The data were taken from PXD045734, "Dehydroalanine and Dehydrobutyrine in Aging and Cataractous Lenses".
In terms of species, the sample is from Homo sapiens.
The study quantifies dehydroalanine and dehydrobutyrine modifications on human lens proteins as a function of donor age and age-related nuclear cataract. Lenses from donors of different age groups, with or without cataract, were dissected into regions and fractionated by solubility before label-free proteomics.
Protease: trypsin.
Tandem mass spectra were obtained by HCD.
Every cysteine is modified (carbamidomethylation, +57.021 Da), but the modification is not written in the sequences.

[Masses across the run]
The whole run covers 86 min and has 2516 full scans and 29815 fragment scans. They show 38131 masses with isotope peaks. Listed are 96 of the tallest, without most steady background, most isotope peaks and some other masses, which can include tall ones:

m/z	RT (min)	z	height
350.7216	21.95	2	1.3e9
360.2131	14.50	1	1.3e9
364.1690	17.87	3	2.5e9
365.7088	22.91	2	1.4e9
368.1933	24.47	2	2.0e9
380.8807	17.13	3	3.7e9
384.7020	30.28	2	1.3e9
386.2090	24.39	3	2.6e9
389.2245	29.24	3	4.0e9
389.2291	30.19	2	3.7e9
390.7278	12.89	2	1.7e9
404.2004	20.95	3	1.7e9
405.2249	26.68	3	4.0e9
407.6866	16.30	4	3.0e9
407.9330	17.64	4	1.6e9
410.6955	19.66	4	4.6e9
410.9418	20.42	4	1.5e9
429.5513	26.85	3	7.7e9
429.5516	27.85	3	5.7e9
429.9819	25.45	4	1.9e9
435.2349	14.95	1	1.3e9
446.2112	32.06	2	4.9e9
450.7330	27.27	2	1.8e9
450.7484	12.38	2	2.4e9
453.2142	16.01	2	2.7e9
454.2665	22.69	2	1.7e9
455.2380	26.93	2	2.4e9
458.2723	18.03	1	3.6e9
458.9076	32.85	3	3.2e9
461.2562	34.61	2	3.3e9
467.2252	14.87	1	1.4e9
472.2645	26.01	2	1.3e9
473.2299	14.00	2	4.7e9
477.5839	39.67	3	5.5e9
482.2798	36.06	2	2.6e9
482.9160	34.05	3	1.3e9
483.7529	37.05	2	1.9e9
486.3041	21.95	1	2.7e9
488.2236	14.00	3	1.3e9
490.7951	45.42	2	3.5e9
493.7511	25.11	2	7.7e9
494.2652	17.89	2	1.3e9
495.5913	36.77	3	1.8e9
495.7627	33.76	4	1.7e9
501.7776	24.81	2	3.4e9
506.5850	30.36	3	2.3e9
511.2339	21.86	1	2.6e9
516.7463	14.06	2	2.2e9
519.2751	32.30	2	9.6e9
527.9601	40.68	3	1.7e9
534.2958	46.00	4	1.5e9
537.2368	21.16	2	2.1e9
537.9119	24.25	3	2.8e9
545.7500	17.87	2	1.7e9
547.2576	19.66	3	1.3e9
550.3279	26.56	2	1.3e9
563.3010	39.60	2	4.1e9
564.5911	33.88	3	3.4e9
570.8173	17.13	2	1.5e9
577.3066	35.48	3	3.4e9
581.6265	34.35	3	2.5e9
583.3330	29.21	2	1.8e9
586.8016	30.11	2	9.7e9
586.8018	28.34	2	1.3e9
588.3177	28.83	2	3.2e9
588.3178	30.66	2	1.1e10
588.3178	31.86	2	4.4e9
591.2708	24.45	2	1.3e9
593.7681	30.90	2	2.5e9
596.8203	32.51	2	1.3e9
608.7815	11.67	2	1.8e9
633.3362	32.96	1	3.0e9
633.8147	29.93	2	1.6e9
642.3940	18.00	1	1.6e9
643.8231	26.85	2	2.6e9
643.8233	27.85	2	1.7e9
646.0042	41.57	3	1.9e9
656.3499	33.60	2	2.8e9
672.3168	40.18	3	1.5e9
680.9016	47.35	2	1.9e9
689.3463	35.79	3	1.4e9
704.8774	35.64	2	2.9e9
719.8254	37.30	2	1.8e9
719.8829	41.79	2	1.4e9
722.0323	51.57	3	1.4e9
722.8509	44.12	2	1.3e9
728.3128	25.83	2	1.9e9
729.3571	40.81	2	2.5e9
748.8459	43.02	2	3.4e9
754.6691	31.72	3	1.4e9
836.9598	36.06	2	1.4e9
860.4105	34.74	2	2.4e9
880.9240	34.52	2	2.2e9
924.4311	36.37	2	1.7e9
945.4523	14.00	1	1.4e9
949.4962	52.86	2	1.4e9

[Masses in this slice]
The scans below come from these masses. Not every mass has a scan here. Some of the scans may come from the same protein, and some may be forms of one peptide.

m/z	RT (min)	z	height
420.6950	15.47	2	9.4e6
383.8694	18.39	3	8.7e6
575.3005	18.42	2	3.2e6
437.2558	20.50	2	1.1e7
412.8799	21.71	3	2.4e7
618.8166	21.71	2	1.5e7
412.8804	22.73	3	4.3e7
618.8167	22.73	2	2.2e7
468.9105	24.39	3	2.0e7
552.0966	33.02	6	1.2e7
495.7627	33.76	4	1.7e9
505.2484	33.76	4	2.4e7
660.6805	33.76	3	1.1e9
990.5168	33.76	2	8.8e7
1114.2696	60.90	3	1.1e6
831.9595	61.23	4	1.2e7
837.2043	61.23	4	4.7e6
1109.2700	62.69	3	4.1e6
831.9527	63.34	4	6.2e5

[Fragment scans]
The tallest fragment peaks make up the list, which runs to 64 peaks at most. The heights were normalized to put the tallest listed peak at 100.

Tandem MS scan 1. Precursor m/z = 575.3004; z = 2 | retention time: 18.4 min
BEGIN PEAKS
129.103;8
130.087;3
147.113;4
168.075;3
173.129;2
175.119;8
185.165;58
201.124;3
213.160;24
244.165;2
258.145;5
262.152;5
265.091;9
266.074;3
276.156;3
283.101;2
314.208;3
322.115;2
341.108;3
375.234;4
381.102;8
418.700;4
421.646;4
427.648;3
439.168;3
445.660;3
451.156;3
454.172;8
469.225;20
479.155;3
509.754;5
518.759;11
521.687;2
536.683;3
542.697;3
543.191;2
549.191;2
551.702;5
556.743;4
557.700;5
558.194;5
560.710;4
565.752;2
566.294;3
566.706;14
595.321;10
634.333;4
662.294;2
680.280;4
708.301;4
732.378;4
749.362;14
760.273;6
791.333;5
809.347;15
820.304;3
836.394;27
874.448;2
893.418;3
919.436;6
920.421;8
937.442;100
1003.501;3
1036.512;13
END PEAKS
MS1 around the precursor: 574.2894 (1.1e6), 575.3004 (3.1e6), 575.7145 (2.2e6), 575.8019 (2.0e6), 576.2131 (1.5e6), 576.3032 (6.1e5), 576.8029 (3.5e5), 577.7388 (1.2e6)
First choice: IVTSGMREEK (99%)
Identified fragments:
m/z 147.113: y1
m/z 276.156: y2
m/z 749.362: y6
m/z 836.394: y7
m/z 418.700: y7^2
m/z 937.442: y8
m/z 469.225: y8^2
m/z 1036.512: y9
m/z 518.759: y9^2
m/z 213.160: b2
m/z 314.208: b3
m/z 874.448: b8
m/z 129.103: y1-H2O
m/z 130.087: y1-NH3
m/z 258.145: y2-H2O
m/z 919.436: y8-H2O
m/z 920.421: y8-NH3
m/z 509.754: y9-H2O^2
m/z 185.165: a2
m/z 566.294: p-H2O^2
m/z 173.129: VT-CO internal
m/z 201.124: VT internal

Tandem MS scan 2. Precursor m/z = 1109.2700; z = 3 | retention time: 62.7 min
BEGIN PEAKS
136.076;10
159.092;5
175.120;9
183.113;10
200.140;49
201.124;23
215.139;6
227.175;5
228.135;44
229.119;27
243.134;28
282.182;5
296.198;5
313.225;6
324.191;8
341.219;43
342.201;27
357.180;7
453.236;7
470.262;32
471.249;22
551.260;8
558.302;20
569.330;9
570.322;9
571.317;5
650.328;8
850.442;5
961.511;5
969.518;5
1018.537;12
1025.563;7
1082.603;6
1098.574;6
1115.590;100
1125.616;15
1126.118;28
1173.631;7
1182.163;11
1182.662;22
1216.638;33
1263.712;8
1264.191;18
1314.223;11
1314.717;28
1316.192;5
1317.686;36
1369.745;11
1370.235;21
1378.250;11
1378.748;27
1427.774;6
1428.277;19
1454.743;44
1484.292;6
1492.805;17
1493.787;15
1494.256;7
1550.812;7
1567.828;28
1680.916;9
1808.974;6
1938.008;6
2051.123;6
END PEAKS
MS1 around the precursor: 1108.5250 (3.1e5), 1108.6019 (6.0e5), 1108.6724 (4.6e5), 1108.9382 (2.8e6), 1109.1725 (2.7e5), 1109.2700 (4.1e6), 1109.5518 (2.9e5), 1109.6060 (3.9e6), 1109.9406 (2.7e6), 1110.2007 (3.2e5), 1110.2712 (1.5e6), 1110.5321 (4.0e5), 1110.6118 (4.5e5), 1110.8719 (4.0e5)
First choice: NLLEVQTYISILQ(deam)QIIHTTPPASIVTSGMR isolated at M+1 (90%)
Identified fragments:
m/z 175.120: y1
m/z 551.260: y5
m/z 650.328: y6
m/z 850.442: y8
m/z 1018.537: y10
m/z 1115.590: y11
m/z 558.302: y11^2
m/z 1216.638: y12
m/z 1317.686: y13
m/z 1454.743: y14
m/z 1567.828: y15
m/z 1680.916: y16
m/z 1808.974: y17
m/z 1938.008: y18
m/z 969.518: y18^2
m/z 2051.123: y19
m/z 1082.603: y20^2
m/z 1126.118: y21^2
m/z 1182.662: y22^2
m/z 1264.191: y23^2
m/z 1314.717: y24^2
m/z 1378.748: y25^2
m/z 1428.277: y26^2
m/z 1492.805: y27^2
m/z 228.135: b2
m/z 341.219: b3
m/z 470.262: b4
m/z 569.330: b5
m/z 961.511: b8
m/z 1098.574: y11-NH3
m/z 1550.812: y15-NH3
m/z 1173.631: y22-H2O^2
m/z 1370.235: y25-NH3^2
m/z 1484.292: y27-NH3^2
m/z 324.191: b3-NH3
m/z 453.236: b4-NH3
m/z 200.140: a2
m/z 313.225: a3
m/z 183.113: IS-H2O internal
m/z 201.124: IS internal
m/z 215.139: LE-CO internal
m/z 227.175: LL internal
m/z 229.119: EV internal
m/z 243.134: LE internal
m/z 342.201: LEV internal
m/z 357.180: EVQ internal
m/z 136.076: Y immonium

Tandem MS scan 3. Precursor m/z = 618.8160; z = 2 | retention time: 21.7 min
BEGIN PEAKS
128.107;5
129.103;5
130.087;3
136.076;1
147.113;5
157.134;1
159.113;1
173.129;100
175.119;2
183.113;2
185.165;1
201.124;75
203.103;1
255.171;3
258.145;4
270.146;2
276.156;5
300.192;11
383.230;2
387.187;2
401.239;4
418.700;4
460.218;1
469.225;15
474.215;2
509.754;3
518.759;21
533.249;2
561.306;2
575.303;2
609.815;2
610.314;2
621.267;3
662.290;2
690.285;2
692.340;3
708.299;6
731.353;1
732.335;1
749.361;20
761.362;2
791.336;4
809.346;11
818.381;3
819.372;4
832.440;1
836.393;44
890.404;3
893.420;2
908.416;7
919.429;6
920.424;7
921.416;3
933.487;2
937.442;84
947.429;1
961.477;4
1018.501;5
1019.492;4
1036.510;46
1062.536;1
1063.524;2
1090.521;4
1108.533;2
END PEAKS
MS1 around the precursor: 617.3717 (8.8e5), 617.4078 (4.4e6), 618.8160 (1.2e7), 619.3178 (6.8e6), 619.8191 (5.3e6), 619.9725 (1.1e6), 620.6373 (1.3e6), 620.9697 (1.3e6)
Relative to scan 1, this peptide measures about 87.03 Da heavier. The peaks in common include scan 1's y2, y6, y7, y7^2, y8, y8^2, y9 and y9^2. Moved by the same mass: scan 1's b2 to 300.192 (b3 here), b3 to 401.239 (b4 here), b8 to 961.477 (b9 here).
First choice: SIVTSGMREEK (99%)
Identified fragments:
m/z 147.113: y1
m/z 276.156: y2
m/z 561.306: y4
m/z 692.340: y5
m/z 749.361: y6
m/z 836.393: y7
m/z 418.700: y7^2
m/z 937.442: y8
m/z 469.225: y8^2
m/z 1036.510: y9
m/z 518.759: y9^2
m/z 575.303: y10^2
m/z 201.124: b2
m/z 300.192: b3
m/z 401.239: b4
m/z 832.440: b8
m/z 961.477: b9
m/z 1090.521: b10
m/z 129.103: y1-H2O
m/z 130.087: y1-NH3
m/z 258.145: y2-H2O
m/z 387.187: y3-H2O
m/z 731.353: y6-H2O
m/z 732.335: y6-NH3
m/z 818.381: y7-H2O
m/z 819.372: y7-NH3
m/z 919.429: y8-H2O
m/z 920.424: y8-NH3
m/z 460.218: y8-H2O^2
m/z 1018.501: y9-H2O
m/z 1019.492: y9-NH3
m/z 509.754: y9-H2O^2
m/z 183.113: b2-H2O
m/z 383.230: b4-H2O
m/z 173.129: a2
m/z 933.487: a9
m/z 609.815: p-H2O^2
m/z 474.215: GMRE internal
m/z 610.314: p-H2O^2 13C

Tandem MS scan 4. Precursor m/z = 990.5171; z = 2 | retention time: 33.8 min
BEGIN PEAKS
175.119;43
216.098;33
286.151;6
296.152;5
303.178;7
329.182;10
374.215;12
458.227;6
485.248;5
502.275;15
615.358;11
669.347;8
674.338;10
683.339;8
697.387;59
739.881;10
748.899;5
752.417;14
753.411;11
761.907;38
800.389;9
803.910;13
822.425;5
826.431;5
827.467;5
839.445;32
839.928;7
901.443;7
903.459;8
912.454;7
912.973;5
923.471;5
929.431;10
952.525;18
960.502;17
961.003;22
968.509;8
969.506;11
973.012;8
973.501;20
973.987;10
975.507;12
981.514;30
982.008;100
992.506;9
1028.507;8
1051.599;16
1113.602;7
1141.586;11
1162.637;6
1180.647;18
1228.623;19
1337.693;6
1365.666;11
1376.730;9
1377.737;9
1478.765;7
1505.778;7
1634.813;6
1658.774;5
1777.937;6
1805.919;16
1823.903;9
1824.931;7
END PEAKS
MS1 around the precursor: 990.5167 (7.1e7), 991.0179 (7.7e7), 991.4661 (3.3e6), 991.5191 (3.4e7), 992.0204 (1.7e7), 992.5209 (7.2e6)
First choice: SQLEEGREVLSHLQAQR (99%)
Identified fragments:
m/z 175.119: y1
m/z 303.178: y2
m/z 374.215: y3
m/z 502.275: y4
m/z 615.358: y5
m/z 752.417: y6
m/z 839.445: y7
m/z 952.525: y8
m/z 1051.599: y9
m/z 1180.647: y10
m/z 697.387: y12^2
m/z 761.907: y13^2
m/z 826.431: y14^2
m/z 216.098: b2
m/z 329.182: b3
m/z 458.227: b4
m/z 800.389: b7
m/z 929.431: b8
m/z 1028.507: b9
m/z 1141.586: b10
m/z 1228.623: b11
m/z 1365.666: b12
m/z 683.339: b12^2
m/z 1478.765: b13
m/z 739.881: b13^2
m/z 803.910: b14^2
m/z 1805.919: b16
m/z 903.459: b16^2
m/z 286.151: y2-NH3
m/z 485.248: y4-NH3
m/z 822.425: y7-NH3
m/z 1162.637: y10-H2O
m/z 1376.730: y12-NH3
m/z 1505.778: y13-NH3
m/z 1634.813: y14-NH3
m/z 674.338: b12-H2O^2
m/z 901.443: a8
m/z 981.514: p-H2O^2
m/z 982.008: p-NH3^2
m/z 1377.737: y12-NH3 13C

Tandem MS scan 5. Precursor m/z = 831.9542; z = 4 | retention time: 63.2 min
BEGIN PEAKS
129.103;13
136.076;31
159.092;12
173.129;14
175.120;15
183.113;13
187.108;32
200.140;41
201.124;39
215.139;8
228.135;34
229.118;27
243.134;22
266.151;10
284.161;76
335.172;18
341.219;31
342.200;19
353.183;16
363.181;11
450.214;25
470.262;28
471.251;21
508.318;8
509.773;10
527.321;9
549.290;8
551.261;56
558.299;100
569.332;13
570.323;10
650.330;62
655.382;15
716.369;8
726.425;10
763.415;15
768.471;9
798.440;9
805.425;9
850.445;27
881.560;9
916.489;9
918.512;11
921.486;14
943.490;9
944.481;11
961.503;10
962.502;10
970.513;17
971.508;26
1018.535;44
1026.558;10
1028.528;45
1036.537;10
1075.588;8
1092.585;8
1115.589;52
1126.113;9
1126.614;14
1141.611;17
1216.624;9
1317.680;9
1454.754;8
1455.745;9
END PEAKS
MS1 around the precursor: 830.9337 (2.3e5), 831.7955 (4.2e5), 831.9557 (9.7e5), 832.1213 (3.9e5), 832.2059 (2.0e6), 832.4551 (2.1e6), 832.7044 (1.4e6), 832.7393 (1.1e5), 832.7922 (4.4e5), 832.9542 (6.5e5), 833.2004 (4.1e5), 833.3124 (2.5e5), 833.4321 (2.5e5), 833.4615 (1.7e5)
First choice: NLLEVQTYISILQQ(deam)IIHTTPPASIVTSGMR (45%); NLLEVQTYISILQ(deam)QIIHTTPPASIVTSGMR (45%)
Identified fragments (top candidate):
m/z 175.120: y1
m/z 363.181: y3
m/z 450.214: y4
m/z 551.261: y5
m/z 650.330: y6
m/z 763.415: y7
m/z 850.445: y8
m/z 921.486: y9
m/z 1018.535: y10
m/z 509.773: y10^2
m/z 1115.589: y11
m/z 558.299: y11^2
m/z 1317.680: y13
m/z 1454.754: y14
m/z 1126.113: y21^2
m/z 228.135: b2
m/z 341.219: b3
m/z 470.262: b4
m/z 569.332: b5
m/z 798.440: b7
m/z 961.503: b8
m/z 549.290: y11-H2O^2
m/z 943.490: b8-H2O
m/z 944.481: b8-NH3
m/z 200.140: a2
m/z 173.129: IS-CO internal
m/z 183.113: IS-H2O internal
m/z 201.124: IS internal
m/z 215.139: LE-CO internal
m/z 229.118: EV internal
m/z 243.134: LE internal
m/z 266.151: PPA internal
m/z 353.183: PPAS internal
m/z 136.076: Y immonium
m/z 962.502: b8 13C
m/z 1126.614: y21^2 13C

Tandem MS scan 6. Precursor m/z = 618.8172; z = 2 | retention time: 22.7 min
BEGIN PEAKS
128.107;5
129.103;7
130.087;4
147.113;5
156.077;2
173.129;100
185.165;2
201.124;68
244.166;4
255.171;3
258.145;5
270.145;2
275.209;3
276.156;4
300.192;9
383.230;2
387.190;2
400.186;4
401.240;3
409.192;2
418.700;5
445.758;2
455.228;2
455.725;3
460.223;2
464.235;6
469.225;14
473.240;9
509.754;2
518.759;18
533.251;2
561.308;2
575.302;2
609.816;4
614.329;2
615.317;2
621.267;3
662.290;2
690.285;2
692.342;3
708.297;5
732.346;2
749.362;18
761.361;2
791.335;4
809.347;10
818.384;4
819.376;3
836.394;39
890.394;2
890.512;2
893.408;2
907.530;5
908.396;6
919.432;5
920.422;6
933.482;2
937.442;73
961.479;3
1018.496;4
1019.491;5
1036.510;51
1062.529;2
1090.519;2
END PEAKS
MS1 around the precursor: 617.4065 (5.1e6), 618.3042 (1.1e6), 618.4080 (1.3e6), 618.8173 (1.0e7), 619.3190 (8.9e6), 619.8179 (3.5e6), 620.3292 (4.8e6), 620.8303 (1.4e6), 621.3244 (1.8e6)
The same precursor as scan 3. Recurring here: scan 3's y6, y7, y7^2, y8, y8^2, y9, y9^2 and y10^2.
First choice: SIVTSGMREEK (99%)
Identified fragments:
m/z 147.113: y1
m/z 276.156: y2
m/z 692.342: y5
m/z 749.362: y6
m/z 836.394: y7
m/z 418.700: y7^2
m/z 937.442: y8
m/z 469.225: y8^2
m/z 1036.510: y9
m/z 518.759: y9^2
m/z 575.302: y10^2
m/z 201.124: b2
m/z 300.192: b3
m/z 401.240: b4
m/z 961.479: b9
m/z 1090.519: b10
m/z 129.103: y1-H2O
m/z 130.087: y1-NH3
m/z 258.145: y2-H2O
m/z 387.190: y3-H2O
m/z 818.384: y7-H2O
m/z 819.376: y7-NH3
m/z 919.432: y8-H2O
m/z 920.422: y8-NH3
m/z 460.223: y8-H2O^2
m/z 1018.496: y9-H2O
m/z 1019.491: y9-NH3
m/z 509.754: y9-H2O^2
m/z 383.230: b4-H2O
m/z 173.129: a2
m/z 933.482: a9
m/z 1062.529: a10
m/z 609.816: p-H2O^2

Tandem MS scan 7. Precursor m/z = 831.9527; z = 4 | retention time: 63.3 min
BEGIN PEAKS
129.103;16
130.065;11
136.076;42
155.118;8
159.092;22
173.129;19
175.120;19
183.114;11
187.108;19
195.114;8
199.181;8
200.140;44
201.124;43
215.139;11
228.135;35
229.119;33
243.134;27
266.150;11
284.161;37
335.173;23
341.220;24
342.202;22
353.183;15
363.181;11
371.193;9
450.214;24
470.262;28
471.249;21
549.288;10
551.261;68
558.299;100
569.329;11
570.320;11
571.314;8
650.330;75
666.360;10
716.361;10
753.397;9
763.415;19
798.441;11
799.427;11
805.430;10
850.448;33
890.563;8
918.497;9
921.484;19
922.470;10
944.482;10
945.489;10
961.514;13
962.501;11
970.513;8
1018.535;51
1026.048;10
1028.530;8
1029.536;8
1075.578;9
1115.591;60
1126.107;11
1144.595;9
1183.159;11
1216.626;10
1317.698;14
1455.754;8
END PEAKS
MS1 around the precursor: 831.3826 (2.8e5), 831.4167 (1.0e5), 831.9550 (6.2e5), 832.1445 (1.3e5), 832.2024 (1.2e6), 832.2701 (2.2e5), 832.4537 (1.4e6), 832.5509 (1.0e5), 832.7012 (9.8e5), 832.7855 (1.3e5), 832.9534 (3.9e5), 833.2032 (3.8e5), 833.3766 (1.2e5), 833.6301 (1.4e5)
First choice: NLLEVQTYISILQ(deam)QIIHTTPPASIVTSGMR (45%); NLLEVQTYISILQQ(deam)IIHTTPPASIVTSGMR (40%)
Identified fragments (top candidate):
m/z 175.120: y1
m/z 363.181: y3
m/z 450.214: y4
m/z 551.261: y5
m/z 650.330: y6
m/z 763.415: y7
m/z 850.448: y8
m/z 921.484: y9
m/z 1018.535: y10
m/z 1115.591: y11
m/z 558.299: y11^2
m/z 1317.698: y13
m/z 1026.048: y19^2
m/z 1126.107: y21^2
m/z 228.135: b2
m/z 341.220: b3
m/z 470.262: b4
m/z 569.329: b5
m/z 798.441: b7
m/z 549.288: y11-H2O^2
m/z 944.482: b8-NH3
m/z 1144.595: b10-NH3
m/z 200.140: a2
m/z 173.129: IS-CO internal
m/z 183.114: IS-H2O internal
m/z 195.114: PP internal
m/z 201.124: IS internal
m/z 215.139: LE-CO internal
m/z 229.119: EV internal
m/z 243.134: LE internal
m/z 266.150: PPA internal
m/z 342.202: LEV internal
m/z 353.183: PPAS internal
m/z 371.193: LQ(deam)Q internal
m/z 136.076: Y immonium
m/z 945.489: b8-NH3 13C

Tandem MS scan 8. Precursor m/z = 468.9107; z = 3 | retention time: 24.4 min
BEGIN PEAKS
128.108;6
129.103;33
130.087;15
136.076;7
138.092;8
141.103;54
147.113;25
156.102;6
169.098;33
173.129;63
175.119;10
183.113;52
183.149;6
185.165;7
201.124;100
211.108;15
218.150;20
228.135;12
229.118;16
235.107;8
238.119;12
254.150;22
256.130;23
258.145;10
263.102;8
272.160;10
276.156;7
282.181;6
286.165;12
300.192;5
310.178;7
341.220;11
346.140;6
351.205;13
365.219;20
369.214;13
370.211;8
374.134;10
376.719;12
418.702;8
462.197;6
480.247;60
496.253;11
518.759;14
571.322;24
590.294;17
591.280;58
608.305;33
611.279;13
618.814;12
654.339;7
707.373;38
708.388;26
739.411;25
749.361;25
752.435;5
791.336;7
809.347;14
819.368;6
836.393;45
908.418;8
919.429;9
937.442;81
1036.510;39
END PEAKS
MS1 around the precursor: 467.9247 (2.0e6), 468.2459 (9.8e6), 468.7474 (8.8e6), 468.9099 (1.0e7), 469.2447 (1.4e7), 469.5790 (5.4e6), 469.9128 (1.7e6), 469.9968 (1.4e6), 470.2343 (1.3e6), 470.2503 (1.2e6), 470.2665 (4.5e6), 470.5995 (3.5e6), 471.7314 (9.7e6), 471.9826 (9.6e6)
Relative to scan 6, this peptide measures about 168.09 Da heavier. Shared peaks include that scan's y1, y2, y6, y7, y7^2, y8, y9 and y9^2. Moved by the same mass: scan 6's b2 to 369.214 (b4 here).
First choice: PASIVTSGMREEK (99%)
Identified fragments:
m/z 147.113: y1
m/z 276.156: y2
m/z 749.361: y6
m/z 836.393: y7
m/z 418.702: y7^2
m/z 937.442: y8
m/z 1036.510: y9
m/z 518.759: y9^2
m/z 618.814: y11^2
m/z 654.339: y12^2
m/z 169.098: b2
m/z 256.130: b3
m/z 369.214: b4
m/z 129.103: y1-H2O
m/z 130.087: y1-NH3
m/z 258.145: y2-H2O
m/z 819.368: y7-NH3
m/z 919.429: y8-H2O
m/z 238.119: b3-H2O
m/z 351.205: b4-H2O
m/z 141.103: a2
m/z 228.135: a3
m/z 341.220: a4
m/z 254.150: ASI-H2O internal
m/z 272.160: ASI internal
m/z 282.181: SIV-H2O internal
m/z 300.192: SIV internal

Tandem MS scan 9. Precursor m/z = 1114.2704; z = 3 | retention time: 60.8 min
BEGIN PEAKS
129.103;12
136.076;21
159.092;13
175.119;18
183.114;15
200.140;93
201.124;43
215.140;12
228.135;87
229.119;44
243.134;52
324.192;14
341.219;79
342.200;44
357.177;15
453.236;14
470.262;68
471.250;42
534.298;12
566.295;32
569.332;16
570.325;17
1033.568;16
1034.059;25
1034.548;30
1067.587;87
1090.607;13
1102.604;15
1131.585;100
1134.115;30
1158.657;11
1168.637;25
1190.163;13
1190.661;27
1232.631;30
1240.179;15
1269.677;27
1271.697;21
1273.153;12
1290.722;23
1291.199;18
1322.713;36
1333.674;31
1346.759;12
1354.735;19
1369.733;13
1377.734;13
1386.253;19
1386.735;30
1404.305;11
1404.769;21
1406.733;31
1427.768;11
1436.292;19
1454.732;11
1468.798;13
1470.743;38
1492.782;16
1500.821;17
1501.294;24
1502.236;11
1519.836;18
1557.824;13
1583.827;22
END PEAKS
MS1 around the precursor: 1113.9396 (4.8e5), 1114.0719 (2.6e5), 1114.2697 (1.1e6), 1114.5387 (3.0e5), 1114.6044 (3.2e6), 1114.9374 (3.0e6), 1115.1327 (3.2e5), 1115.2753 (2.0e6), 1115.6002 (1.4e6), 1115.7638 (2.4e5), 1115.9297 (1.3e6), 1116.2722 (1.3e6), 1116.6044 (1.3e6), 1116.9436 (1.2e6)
First choice: NLLEVQTYISILQ(deam)QIIHTTPPASIVTSGM(ox)R (50%); NLLEVQTYISILQQ(deam)IIHTTPPASIVTSGM(ox)R (40%); NLLEVQTYISILQQIIHTTPPASIVTSGM(ox)R isolated at M+1 (5%)
Identified fragments (top candidate):
m/z 175.119: y1
m/z 1034.548: y10
m/z 1131.585: y11
m/z 566.295: y11^2
m/z 1232.631: y12
m/z 1333.674: y13
m/z 1470.743: y14
m/z 1583.827: y15
m/z 1034.059: y19^2
m/z 1090.607: y20^2
m/z 1134.115: y21^2
m/z 1190.661: y22^2
m/z 1322.713: y24^2
m/z 1386.735: y25^2
m/z 1436.292: y26^2
m/z 228.135: b2
m/z 341.219: b3
m/z 470.262: b4
m/z 569.332: b5
m/z 1067.587: y11-CH4SO
m/z 534.298: y11-CH4SO^2
m/z 1168.637: y12-CH4SO
m/z 1269.677: y13-CH4SO
m/z 1519.836: y15-CH4SO
m/z 1158.657: y22-CH4SO^2
m/z 1354.735: y25-CH4SO^2
m/z 1377.734: y25-H2O^2
m/z 1427.768: y26-NH3^2
m/z 324.192: b3-NH3
m/z 453.236: b4-NH3
m/z 1501.294: b28-H2O^2
m/z 200.140: a2
m/z 183.114: IS-H2O internal
m/z 201.124: IS internal
m/z 215.140: LE-CO internal
m/z 229.119: EV internal
m/z 243.134: LE internal
m/z 357.177: EVQ internal
m/z 136.076: Y immonium

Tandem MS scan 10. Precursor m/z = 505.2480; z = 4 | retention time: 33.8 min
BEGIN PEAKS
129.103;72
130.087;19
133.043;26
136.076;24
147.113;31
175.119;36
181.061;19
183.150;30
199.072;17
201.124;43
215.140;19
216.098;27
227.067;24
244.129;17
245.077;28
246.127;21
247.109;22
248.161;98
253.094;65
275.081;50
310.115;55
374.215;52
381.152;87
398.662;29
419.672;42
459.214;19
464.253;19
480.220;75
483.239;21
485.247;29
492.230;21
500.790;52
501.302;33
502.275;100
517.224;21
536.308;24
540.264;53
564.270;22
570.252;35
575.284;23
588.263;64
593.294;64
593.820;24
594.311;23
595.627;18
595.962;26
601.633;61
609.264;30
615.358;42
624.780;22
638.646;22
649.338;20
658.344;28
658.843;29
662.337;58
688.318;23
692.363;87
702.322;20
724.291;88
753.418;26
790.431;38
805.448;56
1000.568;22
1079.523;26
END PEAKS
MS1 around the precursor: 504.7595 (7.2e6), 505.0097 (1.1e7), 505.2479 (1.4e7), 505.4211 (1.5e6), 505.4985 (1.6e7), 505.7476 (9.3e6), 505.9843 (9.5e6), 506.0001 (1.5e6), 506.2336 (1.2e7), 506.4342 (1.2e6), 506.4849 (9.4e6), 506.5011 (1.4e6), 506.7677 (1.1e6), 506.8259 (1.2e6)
First choice: SQLEEGREVLSHLQAQR, carrying a calcium ion in place of two protons (+37.947 Da) at an undetermined site (40%)
Identified fragments:
m/z 175.119: y1
m/z 374.215: y3
m/z 502.275: y4
m/z 615.358: y5
m/z 601.633: y15^3
m/z 216.098: b2
m/z 419.672: b7^2
m/z 702.322: b12^2
m/z 485.247: y4-NH3
m/z 199.072: b2-NH3
m/z 624.780: b11-H2O^2

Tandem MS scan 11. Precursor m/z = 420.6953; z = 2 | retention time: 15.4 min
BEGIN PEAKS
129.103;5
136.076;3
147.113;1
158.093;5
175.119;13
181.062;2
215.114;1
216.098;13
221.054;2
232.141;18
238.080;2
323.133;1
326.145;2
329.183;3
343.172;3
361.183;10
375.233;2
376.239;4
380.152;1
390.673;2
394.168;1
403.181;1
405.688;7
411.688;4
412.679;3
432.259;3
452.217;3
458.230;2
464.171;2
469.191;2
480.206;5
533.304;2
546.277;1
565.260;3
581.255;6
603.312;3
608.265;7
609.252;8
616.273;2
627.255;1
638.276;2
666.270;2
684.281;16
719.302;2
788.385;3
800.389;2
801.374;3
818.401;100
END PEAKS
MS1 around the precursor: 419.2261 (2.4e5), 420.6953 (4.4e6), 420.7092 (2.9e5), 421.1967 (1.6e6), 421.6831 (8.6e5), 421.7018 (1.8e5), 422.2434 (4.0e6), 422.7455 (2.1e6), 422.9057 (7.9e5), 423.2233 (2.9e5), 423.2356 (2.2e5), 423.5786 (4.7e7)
Relative to scan 4, this peptide measures about 1139.64 Da lighter. Shared peaks include that scan's b2, b3 and y1. Shifted by that mass: scan 4's b16 to 666.270 (b6 here).
First choice: SQLEEGR, carrying a sodium ion in place of a proton (+21.982 Da) at an undetermined site (90%)
Identified fragments:
m/z 175.119: y1
m/z 232.141: y2
m/z 361.183: y3
m/z 216.098: b2
m/z 329.183: b3
m/z 480.206: b4
m/z 609.252: b5
m/z 666.270: b6
m/z 158.093: y1-NH3
m/z 215.114: y2-NH3
m/z 343.172: y3-H2O
m/z 608.265: y5-NH3
m/z 581.255: a5
m/z 638.276: a6
m/z 411.688: p-H2O^2

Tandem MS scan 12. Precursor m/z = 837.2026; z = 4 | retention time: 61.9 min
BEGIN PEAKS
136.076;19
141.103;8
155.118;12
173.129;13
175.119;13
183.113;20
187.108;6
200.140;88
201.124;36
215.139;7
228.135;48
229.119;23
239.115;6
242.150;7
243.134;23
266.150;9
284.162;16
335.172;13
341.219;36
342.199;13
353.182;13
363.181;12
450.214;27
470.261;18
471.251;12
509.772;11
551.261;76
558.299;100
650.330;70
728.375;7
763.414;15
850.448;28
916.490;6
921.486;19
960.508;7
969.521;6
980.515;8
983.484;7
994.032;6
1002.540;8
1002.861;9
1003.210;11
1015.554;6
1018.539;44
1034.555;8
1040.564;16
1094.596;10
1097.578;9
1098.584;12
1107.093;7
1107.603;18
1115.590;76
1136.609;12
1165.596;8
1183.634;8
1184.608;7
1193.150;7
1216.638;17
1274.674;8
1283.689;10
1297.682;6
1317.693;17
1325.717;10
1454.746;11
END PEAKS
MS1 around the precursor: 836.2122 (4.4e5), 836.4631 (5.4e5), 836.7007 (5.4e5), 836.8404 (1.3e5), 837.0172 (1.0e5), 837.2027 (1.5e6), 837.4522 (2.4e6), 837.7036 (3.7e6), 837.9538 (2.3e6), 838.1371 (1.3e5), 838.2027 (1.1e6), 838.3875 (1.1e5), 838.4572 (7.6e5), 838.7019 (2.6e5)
First choice: unidentified

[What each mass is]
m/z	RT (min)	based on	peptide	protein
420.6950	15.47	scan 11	SQLEEGR plus a sodium ion in place of a proton (+21.982 Da), site not determined	BFSP1
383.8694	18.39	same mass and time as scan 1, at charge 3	IVTSGMREEK	BFSP1
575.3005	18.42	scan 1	IVTSGMREEK	BFSP1
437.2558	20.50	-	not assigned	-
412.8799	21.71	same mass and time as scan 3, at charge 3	SIVTSGMREEK	BFSP1
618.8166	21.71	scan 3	SIVTSGMREEK	BFSP1
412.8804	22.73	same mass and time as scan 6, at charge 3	SIVTSGMREEK	BFSP1
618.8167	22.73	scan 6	SIVTSGMREEK	BFSP1
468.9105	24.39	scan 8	PASIVTSGMREEK	BFSP1
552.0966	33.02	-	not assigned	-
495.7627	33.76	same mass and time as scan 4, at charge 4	SQLEEGREVLSHLQAQR	BFSP1
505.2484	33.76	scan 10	SQLEEGREVLSHLQAQR with a calcium ion in place of two protons (+37.947 Da) (unlocalised) (only a guess)	BFSP1, if the peptide is right
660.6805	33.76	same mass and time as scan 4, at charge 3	SQLEEGREVLSHLQAQR	BFSP1
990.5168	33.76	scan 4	SQLEEGREVLSHLQAQR	BFSP1
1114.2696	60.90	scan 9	NLLEVQTYISILQ(deam)QIIHTTPPASIVTSGM(ox)R (modification uncertain)	BFSP1
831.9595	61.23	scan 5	NLLEVQTYISILQQ(deam)IIHTTPPASIVTSGMR (site uncertain)	BFSP1
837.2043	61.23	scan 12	not assigned	-
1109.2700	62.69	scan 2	NLLEVQTYISILQ(deam)QIIHTTPPASIVTSGMR isolated at M+1	BFSP1
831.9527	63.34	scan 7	NLLEVQTYISILQ(deam)QIIHTTPPASIVTSGMR (site uncertain)	BFSP1

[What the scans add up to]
- Scans 1, 2, 3, 4, 5, 6, 7, 8, 9 and 11: 6 peptides of Filensin (BFSP1, Q12934). These scans cover residues 179-211 and 223-239 of its 665 residues. Scan 10 may belong here too.